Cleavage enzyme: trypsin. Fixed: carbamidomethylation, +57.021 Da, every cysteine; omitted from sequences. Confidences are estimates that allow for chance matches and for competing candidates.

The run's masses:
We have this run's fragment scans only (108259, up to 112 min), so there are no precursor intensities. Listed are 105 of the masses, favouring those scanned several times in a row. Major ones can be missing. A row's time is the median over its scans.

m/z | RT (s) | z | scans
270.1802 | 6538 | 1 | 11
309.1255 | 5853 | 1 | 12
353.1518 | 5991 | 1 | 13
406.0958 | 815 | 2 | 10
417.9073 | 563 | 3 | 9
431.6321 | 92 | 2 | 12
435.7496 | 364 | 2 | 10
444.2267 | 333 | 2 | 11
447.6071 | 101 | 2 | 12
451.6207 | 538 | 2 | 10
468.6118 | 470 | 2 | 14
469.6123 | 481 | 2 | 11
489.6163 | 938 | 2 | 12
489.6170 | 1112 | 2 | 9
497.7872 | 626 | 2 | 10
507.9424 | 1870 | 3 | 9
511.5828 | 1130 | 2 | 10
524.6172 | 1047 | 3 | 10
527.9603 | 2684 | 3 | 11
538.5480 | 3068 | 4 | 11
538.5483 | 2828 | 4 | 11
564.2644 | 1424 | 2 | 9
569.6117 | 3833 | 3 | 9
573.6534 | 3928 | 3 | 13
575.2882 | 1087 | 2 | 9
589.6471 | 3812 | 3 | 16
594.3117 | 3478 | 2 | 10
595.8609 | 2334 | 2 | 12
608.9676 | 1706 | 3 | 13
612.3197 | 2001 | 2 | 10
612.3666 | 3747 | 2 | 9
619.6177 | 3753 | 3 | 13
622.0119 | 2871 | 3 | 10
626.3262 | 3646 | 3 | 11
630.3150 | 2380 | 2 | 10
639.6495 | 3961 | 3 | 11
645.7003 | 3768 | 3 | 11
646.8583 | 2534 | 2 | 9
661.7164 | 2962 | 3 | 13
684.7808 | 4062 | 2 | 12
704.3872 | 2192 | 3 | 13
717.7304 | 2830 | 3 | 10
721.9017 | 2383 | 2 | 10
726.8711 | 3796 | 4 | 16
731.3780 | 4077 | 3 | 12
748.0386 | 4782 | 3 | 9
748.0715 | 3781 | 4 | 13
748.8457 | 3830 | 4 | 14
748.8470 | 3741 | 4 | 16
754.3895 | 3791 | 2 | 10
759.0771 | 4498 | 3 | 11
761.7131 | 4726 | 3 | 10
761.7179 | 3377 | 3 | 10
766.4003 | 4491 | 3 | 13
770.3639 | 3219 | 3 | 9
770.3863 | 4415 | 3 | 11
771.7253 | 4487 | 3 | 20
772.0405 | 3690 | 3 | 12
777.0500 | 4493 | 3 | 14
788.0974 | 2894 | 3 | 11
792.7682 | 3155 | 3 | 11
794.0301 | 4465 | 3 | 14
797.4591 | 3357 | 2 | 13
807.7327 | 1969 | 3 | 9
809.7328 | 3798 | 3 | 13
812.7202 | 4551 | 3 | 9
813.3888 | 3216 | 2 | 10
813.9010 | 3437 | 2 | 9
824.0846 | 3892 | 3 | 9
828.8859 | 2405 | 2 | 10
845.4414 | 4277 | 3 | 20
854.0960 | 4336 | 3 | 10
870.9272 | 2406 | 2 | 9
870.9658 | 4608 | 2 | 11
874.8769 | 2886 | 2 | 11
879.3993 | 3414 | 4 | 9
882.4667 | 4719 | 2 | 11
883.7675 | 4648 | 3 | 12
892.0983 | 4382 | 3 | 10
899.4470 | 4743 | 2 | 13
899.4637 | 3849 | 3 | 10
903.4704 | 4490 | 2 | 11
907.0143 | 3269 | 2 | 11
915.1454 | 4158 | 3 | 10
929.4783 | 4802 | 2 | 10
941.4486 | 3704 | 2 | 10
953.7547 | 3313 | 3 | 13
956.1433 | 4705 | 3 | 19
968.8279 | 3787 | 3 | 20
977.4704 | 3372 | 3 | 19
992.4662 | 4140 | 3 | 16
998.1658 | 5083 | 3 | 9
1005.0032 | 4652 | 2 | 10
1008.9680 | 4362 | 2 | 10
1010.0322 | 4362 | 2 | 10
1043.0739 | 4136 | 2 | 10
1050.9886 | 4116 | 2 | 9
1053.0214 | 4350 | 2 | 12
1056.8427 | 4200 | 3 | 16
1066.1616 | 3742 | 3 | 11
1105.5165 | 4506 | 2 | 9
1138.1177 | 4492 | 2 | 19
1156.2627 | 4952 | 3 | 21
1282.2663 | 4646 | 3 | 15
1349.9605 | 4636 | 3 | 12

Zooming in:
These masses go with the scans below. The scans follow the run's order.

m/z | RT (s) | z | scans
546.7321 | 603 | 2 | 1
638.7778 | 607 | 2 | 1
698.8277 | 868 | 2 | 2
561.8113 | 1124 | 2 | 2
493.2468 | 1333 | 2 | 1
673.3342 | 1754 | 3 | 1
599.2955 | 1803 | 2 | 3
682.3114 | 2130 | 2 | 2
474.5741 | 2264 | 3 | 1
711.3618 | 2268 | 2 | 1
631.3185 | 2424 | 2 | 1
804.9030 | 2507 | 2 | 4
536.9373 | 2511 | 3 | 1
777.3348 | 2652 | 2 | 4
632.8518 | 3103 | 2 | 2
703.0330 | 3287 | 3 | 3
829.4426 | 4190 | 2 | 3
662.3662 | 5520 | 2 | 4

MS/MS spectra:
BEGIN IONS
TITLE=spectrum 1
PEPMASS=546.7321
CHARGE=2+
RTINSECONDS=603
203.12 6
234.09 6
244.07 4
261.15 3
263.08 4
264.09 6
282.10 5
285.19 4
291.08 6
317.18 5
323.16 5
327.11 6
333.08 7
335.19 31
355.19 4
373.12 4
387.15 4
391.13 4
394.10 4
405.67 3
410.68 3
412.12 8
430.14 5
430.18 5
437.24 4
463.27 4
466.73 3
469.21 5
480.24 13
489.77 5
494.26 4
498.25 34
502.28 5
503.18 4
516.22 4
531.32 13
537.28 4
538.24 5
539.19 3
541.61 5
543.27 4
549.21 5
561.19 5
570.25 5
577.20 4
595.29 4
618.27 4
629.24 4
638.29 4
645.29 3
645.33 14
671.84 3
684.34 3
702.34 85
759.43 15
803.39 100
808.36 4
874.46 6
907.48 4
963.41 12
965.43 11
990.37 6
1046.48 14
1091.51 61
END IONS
Suggested sequence: ECTGFYTSK (confidence 0.99)
Matched peaks: {"317.18": "y3-18", "323.16": "y5(2+)", "335.19": "y3", "373.12": "b3-18", "391.13": "b3", "430.14": "b4-18", "480.24": "y4-18", "498.25": "y4", "577.20": "b5-18", "645.33": "y5", "684.34": "y6-18", "702.34": "y6", "803.39": "y7", "963.41": "y8"}

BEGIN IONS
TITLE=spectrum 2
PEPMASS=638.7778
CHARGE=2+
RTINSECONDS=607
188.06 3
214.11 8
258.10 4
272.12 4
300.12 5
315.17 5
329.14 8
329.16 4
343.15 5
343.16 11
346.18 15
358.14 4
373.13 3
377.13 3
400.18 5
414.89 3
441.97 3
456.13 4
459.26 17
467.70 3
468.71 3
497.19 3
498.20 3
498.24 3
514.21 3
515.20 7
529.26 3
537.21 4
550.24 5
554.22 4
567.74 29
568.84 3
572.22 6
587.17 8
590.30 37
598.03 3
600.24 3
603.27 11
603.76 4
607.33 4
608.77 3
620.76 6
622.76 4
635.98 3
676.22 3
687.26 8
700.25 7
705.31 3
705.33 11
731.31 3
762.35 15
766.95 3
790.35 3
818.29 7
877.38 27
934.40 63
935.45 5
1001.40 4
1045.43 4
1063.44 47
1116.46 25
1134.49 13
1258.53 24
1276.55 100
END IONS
Suggested sequence: AAAEGDGDMINGR (confidence 0.99)
Matched peaks: {"214.11": "b3", "258.10": "internal AEG", "315.17": "a4", "329.16": "y3-17", "343.16": "b4", "346.18": "y3", "373.13": "internal AEGD", "400.18": "b5", "459.26": "y4", "467.70": "y9(2+)", "497.19": "b6-18", "515.20": "b6", "554.22": "b7-18", "567.74": "y11(2+)", "572.22": "b7", "590.30": "y5", "603.27": "y12(2+)", "687.26": "b8", "705.33": "y6", "762.35": "y7", "818.29": "b9", "877.38": "y8", "934.40": "y9", "1045.43": "b11", "1063.44": "y10", "1116.46": "y11-18", "1134.49": "y11", "1276.55": "precursor"}

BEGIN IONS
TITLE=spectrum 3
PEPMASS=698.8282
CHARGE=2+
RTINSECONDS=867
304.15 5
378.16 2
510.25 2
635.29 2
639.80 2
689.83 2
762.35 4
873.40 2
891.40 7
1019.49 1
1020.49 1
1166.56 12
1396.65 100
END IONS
Suggested sequence: TEFKETELDER (confidence 0.90)
Matched peaks: {"304.15": "y2", "378.16": "b3", "510.25": "y8(2+)", "635.29": "b5", "639.80": "y10-17(2+)", "689.83": "precursor-18(2+)", "762.35": "y6", "873.40": "y7-18", "891.40": "y7", "1019.49": "y8", "1166.56": "y9", "1396.65": "precursor"}

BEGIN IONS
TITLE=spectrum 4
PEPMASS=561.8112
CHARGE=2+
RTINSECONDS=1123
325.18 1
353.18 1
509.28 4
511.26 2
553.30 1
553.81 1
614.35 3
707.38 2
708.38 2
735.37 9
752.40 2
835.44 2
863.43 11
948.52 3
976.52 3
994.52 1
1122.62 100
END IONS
Suggested sequence: (pyro)-QAGIRPEQIK (confidence 0.99)
Matched peaks: {"325.18": "a4", "353.18": "b4", "509.28": "b5", "511.26": "internal RPEQ", "553.30": "precursor-17(2+)", "614.35": "y5", "707.38": "a7", "735.37": "b7", "863.43": "b8", "948.52": "a9", "976.52": "b9", "1122.62": "precursor"}

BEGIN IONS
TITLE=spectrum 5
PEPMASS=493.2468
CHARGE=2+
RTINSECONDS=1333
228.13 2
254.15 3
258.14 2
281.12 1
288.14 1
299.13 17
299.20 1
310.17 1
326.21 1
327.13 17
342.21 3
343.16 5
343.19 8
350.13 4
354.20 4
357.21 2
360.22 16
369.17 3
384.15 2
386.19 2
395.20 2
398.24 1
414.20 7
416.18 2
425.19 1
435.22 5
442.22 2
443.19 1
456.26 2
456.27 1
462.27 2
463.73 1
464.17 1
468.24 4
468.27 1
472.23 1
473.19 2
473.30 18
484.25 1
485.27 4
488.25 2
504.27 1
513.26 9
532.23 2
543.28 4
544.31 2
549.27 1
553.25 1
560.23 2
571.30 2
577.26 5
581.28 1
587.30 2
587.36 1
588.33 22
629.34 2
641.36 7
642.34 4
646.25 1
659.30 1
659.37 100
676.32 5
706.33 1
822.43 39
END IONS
Suggested sequence: YYADLNVK (confidence 0.99)
Matched peaks: {"299.13": "a2", "327.13": "b2", "342.21": "y3-18", "343.16": "internal DLN", "343.19": "y3-17", "350.13": "internal YAD", "360.22": "y3", "414.20": "internal ADLN", "456.27": "y4-17", "473.30": "y4", "484.25": "precursor-18(2+)", "571.30": "y5-17", "588.33": "y5", "641.36": "y6-18", "642.34": "y6-17", "659.37": "y6", "822.43": "y7"}

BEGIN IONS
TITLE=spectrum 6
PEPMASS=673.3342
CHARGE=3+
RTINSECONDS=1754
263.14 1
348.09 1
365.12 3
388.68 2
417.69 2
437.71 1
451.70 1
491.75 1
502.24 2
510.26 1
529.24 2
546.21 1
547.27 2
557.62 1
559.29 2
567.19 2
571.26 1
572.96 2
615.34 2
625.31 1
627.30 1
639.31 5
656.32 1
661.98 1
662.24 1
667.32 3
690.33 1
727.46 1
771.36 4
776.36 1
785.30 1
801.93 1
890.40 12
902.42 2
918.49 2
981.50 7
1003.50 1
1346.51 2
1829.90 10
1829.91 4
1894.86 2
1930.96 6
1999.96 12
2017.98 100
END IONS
Suggested sequence: STNNEDKLILGGHEFTSR (confidence 0.99)
Matched peaks: {"510.26": "y4", "546.21": "b5", "615.34": "y11(2+)", "639.31": "y5", "667.32": "precursor-18(3+)", "776.36": "y6", "890.40": "y8", "902.42": "b8", "1003.50": "y9", "1829.91": "y16", "1930.96": "y17", "2017.98": "precursor"}

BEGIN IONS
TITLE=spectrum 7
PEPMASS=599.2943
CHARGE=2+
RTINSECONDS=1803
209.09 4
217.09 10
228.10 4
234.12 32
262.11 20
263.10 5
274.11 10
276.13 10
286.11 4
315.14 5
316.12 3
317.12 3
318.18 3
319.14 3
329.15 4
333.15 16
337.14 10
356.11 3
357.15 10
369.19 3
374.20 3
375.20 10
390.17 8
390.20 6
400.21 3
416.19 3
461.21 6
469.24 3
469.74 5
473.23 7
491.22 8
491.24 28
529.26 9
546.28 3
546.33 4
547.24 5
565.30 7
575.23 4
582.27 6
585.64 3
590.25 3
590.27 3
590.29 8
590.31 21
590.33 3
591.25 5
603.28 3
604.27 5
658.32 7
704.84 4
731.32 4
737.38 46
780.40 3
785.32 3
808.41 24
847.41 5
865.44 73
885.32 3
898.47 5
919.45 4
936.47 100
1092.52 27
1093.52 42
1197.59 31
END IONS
Suggested sequence: NFAGAFVTENK (confidence 0.99)
Matched peaks: {"234.12": "a2", "262.11": "b2", "315.14": "b3-18", "369.19": "y6(2+)", "390.20": "y3", "461.21": "b5", "473.23": "y4-18", "491.24": "y4", "590.27": "b6-18", "590.29": "precursor-18(2+)", "590.31": "y5", "591.25": "b6-17", "737.38": "y6", "865.44": "y8", "919.45": "b9-18", "936.47": "y9", "1197.59": "precursor"}

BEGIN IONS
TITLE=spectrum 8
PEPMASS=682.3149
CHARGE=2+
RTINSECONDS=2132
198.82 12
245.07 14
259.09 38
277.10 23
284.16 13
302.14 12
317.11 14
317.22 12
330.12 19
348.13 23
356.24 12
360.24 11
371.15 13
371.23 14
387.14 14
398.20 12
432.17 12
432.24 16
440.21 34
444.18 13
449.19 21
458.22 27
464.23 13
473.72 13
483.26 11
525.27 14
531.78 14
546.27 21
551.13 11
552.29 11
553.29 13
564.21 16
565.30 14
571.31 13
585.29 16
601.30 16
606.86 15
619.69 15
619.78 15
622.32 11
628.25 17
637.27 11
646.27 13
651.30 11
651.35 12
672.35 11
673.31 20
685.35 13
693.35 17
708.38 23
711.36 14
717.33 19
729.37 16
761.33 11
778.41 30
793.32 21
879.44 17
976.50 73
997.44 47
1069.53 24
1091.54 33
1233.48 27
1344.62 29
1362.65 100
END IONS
Suggested sequence: AAIDSLGTADTAEE (confidence 0.85)
Matched peaks: {"259.09": "y2-18", "277.10": "y2", "330.12": "y3-18", "348.13": "y3", "440.21": "b5-18", "449.19": "y4", "458.22": "b5", "553.29": "b6-18", "564.21": "y5", "571.31": "b6", "673.31": "precursor-18(2+)", "711.36": "b8-18", "729.37": "b8", "793.32": "y8", "1069.53": "b12-18"}

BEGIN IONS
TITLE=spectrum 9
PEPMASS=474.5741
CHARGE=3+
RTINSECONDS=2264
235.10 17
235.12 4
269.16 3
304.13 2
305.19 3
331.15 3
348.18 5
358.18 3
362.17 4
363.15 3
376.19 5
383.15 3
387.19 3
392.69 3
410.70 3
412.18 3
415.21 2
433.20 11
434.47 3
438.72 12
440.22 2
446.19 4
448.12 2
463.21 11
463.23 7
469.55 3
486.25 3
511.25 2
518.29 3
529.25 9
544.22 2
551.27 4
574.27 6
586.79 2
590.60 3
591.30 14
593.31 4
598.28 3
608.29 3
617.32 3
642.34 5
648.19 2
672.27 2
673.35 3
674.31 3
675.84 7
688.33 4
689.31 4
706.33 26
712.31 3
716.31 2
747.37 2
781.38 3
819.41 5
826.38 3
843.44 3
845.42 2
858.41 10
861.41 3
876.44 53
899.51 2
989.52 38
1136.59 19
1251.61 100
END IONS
Suggested sequence: AVDFLGLDKDNSK (confidence 0.99)
Matched peaks: {"331.15": "y3-17", "348.18": "y3", "376.19": "internal DFL", "433.20": "b4", "438.72": "y8(2+)", "446.19": "y4-17", "463.21": "y4", "486.25": "y9-18(2+)", "529.25": "b10-17(2+)", "574.27": "y5-17", "591.30": "y5", "617.32": "y11-18(2+)", "675.84": "y12(2+)", "688.33": "y6-18", "689.31": "y6-17", "706.33": "y6", "819.41": "y7", "858.41": "y8-18", "876.44": "y8", "989.52": "y9", "1136.59": "y10", "1251.61": "y11"}

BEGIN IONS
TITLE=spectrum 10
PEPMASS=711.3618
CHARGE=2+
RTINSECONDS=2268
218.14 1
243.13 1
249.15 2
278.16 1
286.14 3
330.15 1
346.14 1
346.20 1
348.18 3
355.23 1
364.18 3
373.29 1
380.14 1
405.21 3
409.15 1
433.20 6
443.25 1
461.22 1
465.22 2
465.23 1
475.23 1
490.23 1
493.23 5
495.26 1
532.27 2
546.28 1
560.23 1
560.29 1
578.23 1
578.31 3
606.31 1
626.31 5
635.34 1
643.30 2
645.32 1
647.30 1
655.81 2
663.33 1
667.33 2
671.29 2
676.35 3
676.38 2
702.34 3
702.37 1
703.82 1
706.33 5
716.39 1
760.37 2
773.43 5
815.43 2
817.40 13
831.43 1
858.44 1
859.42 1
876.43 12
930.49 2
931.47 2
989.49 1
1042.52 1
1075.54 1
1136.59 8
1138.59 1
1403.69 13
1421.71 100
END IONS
Same neutral mass as scan 9, at another charge and at about the same time. Recurring here: that scan's b4, y6, y8 and y10.
Suggested sequence: AVDFLGLDKDNSK (confidence 0.99)
Matched peaks: {"286.14": "b3", "405.21": "a4", "433.20": "b4", "495.26": "y9(2+)", "546.28": "b5", "560.29": "y10-17(2+)", "626.31": "y11(2+)", "667.33": "y12-17(2+)", "702.37": "precursor-18(2+)", "706.33": "y6", "716.39": "b7", "831.43": "b8", "858.44": "y8-18", "859.42": "y8-17", "876.43": "y8", "1136.59": "y10", "1421.71": "precursor"}

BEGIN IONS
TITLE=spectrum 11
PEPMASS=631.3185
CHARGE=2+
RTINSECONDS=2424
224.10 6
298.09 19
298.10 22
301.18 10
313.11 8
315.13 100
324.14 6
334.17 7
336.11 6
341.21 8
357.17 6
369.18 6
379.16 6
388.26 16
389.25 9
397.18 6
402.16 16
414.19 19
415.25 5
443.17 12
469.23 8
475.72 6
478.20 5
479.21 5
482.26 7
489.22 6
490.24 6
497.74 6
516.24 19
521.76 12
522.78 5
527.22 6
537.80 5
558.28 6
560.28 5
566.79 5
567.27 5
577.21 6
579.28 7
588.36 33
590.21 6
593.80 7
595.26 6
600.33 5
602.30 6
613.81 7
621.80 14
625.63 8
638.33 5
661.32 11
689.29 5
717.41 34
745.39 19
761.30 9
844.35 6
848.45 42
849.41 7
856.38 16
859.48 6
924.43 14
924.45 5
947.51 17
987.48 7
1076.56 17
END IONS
Suggested sequence: GQEVMESILKQ (confidence 0.99)
Matched peaks: {"298.10": "b3-17", "315.13": "b3", "357.17": "internal QEV", "388.26": "y3", "397.18": "b4-17", "414.19": "b4", "527.22": "b5-18", "558.28": "b10(2+)", "588.36": "y5", "593.80": "y10-18(2+)", "717.41": "y6", "761.30": "b7", "848.45": "y7", "856.38": "b8-18", "947.51": "y8", "987.48": "b9", "1076.56": "y9"}

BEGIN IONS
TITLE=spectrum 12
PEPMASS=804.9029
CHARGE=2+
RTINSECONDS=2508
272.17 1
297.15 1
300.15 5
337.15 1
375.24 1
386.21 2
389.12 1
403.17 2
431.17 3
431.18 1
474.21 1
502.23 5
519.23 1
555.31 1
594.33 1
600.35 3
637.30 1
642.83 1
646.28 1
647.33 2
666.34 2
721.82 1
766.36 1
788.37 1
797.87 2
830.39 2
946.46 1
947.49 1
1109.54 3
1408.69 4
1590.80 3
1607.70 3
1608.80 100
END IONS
Suggested sequence: SLDDAKAEIEYGLGK (confidence 0.90)
Matched peaks: {"431.17": "b4", "647.33": "y12(2+)", "666.34": "y6", "830.39": "b8", "1408.69": "y13", "1608.80": "precursor"}

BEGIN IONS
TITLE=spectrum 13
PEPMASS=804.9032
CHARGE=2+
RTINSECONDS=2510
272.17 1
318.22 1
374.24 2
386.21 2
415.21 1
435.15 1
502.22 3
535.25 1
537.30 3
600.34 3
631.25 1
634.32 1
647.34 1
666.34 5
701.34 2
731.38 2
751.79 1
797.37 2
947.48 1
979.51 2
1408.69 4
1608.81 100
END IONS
The same precursor as scan 12 and at about the same time. The peaks in common include scan 12's y6, y12(2+) and y13.
Suggested sequence: SLDDAKAEIEYGLGK (confidence 0.99)
Matched peaks: {"374.24": "y4", "502.22": "b5", "537.30": "y5", "647.34": "y12(2+)", "666.34": "y6", "701.34": "b7", "979.51": "y9", "1408.69": "y13", "1608.81": "precursor"}

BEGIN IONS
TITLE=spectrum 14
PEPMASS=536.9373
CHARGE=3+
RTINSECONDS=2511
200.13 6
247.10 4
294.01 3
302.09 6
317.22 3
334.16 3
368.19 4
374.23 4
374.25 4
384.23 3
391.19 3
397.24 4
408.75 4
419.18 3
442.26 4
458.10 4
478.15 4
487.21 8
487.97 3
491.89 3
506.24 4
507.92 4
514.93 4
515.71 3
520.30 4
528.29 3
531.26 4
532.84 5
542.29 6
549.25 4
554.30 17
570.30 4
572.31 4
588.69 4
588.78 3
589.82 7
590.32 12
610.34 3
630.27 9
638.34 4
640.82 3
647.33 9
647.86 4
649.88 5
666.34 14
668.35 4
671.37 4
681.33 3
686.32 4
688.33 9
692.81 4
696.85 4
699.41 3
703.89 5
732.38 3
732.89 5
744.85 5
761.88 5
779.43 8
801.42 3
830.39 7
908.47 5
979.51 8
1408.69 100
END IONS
The same neutral mass as scan 12, at another charge and at about the same time. The peaks in common include that scan's b8, y6, y12(2+) and y13.
Suggested sequence: SLDDAKAEIEYGLGK (confidence 0.99)
Matched peaks: {"302.09": "internal DDA", "317.22": "y3", "391.19": "internal YGLG", "442.26": "internal KAEI", "531.26": "precursor-17(3+)", "554.30": "y10(2+)", "589.82": "y11(2+)", "638.34": "y12-18(2+)", "647.33": "y12(2+)", "666.34": "y6", "779.43": "y7", "830.39": "b8", "908.47": "y8", "979.51": "y9", "1408.69": "y13"}

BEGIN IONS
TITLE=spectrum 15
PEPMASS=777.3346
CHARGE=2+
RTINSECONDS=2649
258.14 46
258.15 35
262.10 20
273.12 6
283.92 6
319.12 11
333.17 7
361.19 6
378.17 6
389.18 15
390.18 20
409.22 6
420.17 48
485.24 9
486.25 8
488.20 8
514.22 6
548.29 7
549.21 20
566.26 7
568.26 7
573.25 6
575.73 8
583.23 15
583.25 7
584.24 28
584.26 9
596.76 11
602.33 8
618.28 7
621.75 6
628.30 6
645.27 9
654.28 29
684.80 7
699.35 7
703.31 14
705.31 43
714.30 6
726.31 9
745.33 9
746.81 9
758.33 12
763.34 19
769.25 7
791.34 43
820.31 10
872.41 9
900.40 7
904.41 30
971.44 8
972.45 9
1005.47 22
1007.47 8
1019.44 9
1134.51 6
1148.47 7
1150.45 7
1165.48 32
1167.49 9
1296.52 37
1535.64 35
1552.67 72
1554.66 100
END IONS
Suggested sequence: SGIMCTIHAYTGDQ (confidence 0.99)
Matched peaks: {"258.15": "b3", "262.10": "y2", "319.12": "y3", "361.19": "a4", "389.18": "b4", "420.17": "y4", "549.21": "b5", "583.23": "y5", "583.25": "y10(2+)", "618.28": "b11(2+)", "654.28": "y6", "705.31": "y12(2+)", "745.33": "b7-18", "763.34": "b7", "791.34": "y7", "900.40": "b8", "904.41": "y8", "971.44": "b9", "972.45": "b9 13C", "1005.47": "y9", "1134.51": "b10", "1148.47": "y10-17", "1165.48": "y10", "1296.52": "y11"}

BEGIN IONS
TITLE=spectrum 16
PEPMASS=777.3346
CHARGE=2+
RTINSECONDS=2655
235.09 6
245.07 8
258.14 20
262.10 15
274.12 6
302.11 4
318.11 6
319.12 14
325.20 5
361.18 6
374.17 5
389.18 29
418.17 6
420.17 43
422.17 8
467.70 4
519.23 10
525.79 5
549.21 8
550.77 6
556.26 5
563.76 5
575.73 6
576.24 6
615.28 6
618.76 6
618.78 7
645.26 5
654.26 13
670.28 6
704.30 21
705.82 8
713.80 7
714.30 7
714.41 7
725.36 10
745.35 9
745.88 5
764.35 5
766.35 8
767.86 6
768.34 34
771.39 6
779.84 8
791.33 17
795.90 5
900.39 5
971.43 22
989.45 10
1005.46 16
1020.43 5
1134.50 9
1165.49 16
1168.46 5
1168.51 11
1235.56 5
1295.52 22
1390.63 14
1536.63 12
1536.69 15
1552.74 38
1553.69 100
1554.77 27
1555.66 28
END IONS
Same precursor as scan 15 and at about the same time. The peaks in common include scan 15's b10, y2, y3, y4, y6, y7, y9 and y10.
Suggested sequence: SGIMCTIHAYTGDQ (confidence 0.99)
Matched peaks: {"245.07": "y2-17", "258.14": "b3", "262.10": "y2", "319.12": "y3", "389.18": "b4", "420.17": "y4", "549.21": "b5", "654.26": "y6", "704.30": "b13(2+)", "745.35": "b7-18", "768.34": "precursor-18(2+)", "791.33": "y7", "900.39": "b8", "971.43": "b9", "1005.46": "y9", "1134.50": "b10", "1165.49": "y10", "1235.56": "b11"}

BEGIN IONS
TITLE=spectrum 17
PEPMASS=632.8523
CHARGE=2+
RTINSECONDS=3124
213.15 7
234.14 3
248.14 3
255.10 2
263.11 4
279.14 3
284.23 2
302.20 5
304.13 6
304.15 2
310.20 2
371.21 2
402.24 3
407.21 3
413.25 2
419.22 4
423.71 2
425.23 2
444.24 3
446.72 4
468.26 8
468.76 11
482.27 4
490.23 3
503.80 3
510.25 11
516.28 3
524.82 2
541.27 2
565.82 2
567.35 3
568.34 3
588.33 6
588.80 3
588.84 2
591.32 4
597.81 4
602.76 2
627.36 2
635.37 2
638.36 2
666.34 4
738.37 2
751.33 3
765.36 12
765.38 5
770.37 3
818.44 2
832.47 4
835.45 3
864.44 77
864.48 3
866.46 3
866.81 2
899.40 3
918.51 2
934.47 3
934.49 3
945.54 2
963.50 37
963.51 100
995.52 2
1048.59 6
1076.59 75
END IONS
Suggested sequence: MAGLHPSAVVIVA (confidence 0.98)
Matched peaks: {"304.15": "b6(2+)", "423.71": "b9-18(2+)", "510.25": "b5", "567.35": "internal PSAVVI", "588.33": "b12(2+)", "765.36": "b8", "864.44": "b9", "963.51": "b10", "1076.59": "b11"}

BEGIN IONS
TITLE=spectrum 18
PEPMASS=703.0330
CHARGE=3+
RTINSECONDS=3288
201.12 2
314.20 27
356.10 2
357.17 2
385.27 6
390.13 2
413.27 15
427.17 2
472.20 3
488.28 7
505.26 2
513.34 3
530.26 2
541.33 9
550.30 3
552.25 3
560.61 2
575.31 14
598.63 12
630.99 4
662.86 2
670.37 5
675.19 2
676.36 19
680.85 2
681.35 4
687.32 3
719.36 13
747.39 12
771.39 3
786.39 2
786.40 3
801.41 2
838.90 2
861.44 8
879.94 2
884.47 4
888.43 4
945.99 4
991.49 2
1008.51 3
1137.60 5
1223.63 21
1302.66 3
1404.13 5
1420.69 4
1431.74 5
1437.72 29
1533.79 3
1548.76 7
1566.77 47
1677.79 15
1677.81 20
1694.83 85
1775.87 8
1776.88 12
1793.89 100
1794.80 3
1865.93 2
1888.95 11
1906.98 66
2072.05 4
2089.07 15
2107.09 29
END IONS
Suggested sequence: SLIVQEDVSKFNATSLEAR (confidence 0.99)
Matched peaks: {"201.12": "b2", "314.20": "b3", "413.27": "b4", "472.20": "internal VQED", "488.28": "y4", "513.34": "a5", "541.33": "b5", "550.30": "b10(2+)", "575.31": "y5", "598.63": "y16(3+)", "670.37": "b6", "676.36": "y6", "680.85": "b12(2+)", "719.36": "y13(2+)", "747.39": "y7", "801.41": "b15-18(2+)", "838.90": "y15-18(2+)", "861.44": "y8", "884.47": "b8", "888.43": "y16-18(2+)", "991.49": "y9-17", "1008.51": "y9", "1223.63": "y11", "1420.69": "y13-17", "1431.74": "b13", "1437.72": "y13", "1548.76": "y14-18", "1566.77": "y14", "1677.81": "y15-17", "1694.83": "y15", "1775.87": "y16-18", "1776.88": "y16-17", "1793.89": "y16", "1888.95": "y17-18", "1906.98": "y17", "2107.09": "precursor"}

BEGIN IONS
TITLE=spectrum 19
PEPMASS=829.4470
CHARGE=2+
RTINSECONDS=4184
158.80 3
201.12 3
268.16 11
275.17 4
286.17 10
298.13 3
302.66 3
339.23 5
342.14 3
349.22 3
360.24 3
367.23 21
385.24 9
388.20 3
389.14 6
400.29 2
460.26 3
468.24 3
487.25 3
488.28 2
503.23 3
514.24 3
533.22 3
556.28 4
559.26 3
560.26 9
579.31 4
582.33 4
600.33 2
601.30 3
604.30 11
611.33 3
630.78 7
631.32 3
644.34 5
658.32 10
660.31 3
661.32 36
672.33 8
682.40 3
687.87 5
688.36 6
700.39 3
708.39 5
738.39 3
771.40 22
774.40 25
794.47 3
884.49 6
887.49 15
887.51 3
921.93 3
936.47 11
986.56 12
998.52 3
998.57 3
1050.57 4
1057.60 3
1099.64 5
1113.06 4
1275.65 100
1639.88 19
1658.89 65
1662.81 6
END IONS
Suggested sequence: LGLDCLVILGGNGTQK (confidence 0.90)
Matched peaks: {"275.17": "y2", "559.26": "b5", "604.30": "y6", "644.34": "a6", "661.32": "y7", "672.33": "b6", "771.40": "b7", "774.40": "y8", "884.49": "b8", "887.49": "y9", "986.56": "y10", "1099.64": "y11"}

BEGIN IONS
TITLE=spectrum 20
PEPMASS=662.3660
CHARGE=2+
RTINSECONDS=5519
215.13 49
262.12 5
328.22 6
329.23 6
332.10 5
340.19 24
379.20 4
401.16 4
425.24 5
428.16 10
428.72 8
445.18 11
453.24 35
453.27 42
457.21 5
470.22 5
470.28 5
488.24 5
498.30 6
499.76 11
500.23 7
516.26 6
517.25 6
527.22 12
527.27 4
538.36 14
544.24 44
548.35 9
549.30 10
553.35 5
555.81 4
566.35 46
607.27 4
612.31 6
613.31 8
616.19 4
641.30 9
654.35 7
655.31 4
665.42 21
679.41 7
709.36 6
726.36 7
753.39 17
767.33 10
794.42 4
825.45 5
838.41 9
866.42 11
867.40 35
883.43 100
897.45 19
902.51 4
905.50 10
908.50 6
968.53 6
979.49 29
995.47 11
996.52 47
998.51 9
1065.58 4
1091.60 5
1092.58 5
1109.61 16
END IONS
Suggested sequence: VGNCLPLELIPV (confidence 0.75)
Matched peaks: {"328.22": "y3", "340.19": "internal PLE", "453.27": "internal LPLE", "527.22": "b5-17", "544.24": "b5", "566.35": "internal PLELI", "613.31": "a6", "641.30": "b6", "665.42": "y6-18", "866.42": "b8-17", "883.43": "b8", "979.49": "b9-17", "996.52": "b9", "1091.60": "b10-18", "1092.58": "b10-17", "1109.61": "b10"}

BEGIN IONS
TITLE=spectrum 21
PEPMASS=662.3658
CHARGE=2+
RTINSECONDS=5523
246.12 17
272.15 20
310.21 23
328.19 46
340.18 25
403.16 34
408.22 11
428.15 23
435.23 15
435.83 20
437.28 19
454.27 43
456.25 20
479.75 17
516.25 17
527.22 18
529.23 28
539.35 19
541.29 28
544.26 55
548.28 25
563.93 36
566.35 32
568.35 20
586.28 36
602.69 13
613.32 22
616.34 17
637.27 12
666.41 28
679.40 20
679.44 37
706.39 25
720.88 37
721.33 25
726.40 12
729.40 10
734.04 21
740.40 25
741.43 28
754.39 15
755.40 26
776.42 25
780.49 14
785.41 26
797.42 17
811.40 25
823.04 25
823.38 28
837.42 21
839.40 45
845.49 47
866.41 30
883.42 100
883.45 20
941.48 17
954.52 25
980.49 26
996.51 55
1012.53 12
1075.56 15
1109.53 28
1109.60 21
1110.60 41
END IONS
Suggested sequence: VGNCLPLELIPV (confidence 0.75)
Matched peaks: {"544.26": "b5", "726.40": "a7", "754.39": "b7", "780.49": "y7", "866.41": "b8-17", "883.42": "b8", "996.51": "b9", "1109.60": "b10"}

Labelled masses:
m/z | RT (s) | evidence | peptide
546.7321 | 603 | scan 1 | ECTGFYTSK
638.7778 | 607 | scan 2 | AAAEGDGDMINGR
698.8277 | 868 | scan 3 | TEFKETELDER
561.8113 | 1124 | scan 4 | (pyro)-QAGIRPEQIK
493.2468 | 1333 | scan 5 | YYADLNVK
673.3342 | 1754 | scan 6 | STNNEDKLILGGHEFTSR
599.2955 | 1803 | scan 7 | NFAGAFVTENK
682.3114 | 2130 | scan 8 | AAIDSLGTADTAEE
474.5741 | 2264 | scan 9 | AVDFLGLDKDNSK
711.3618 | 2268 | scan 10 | AVDFLGLDKDNSK
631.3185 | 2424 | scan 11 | GQEVMESILKQ
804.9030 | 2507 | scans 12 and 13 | SLDDAKAEIEYGLGK
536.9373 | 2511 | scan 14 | SLDDAKAEIEYGLGK
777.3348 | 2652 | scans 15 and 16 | SGIMCTIHAYTGDQ
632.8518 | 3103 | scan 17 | MAGLHPSAVVIVA
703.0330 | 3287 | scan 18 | SLIVQEDVSKFNATSLEAR
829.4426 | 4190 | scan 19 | LGLDCLVILGGNGTQK
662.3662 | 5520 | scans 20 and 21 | VGNCLPLELIPV (uncertain)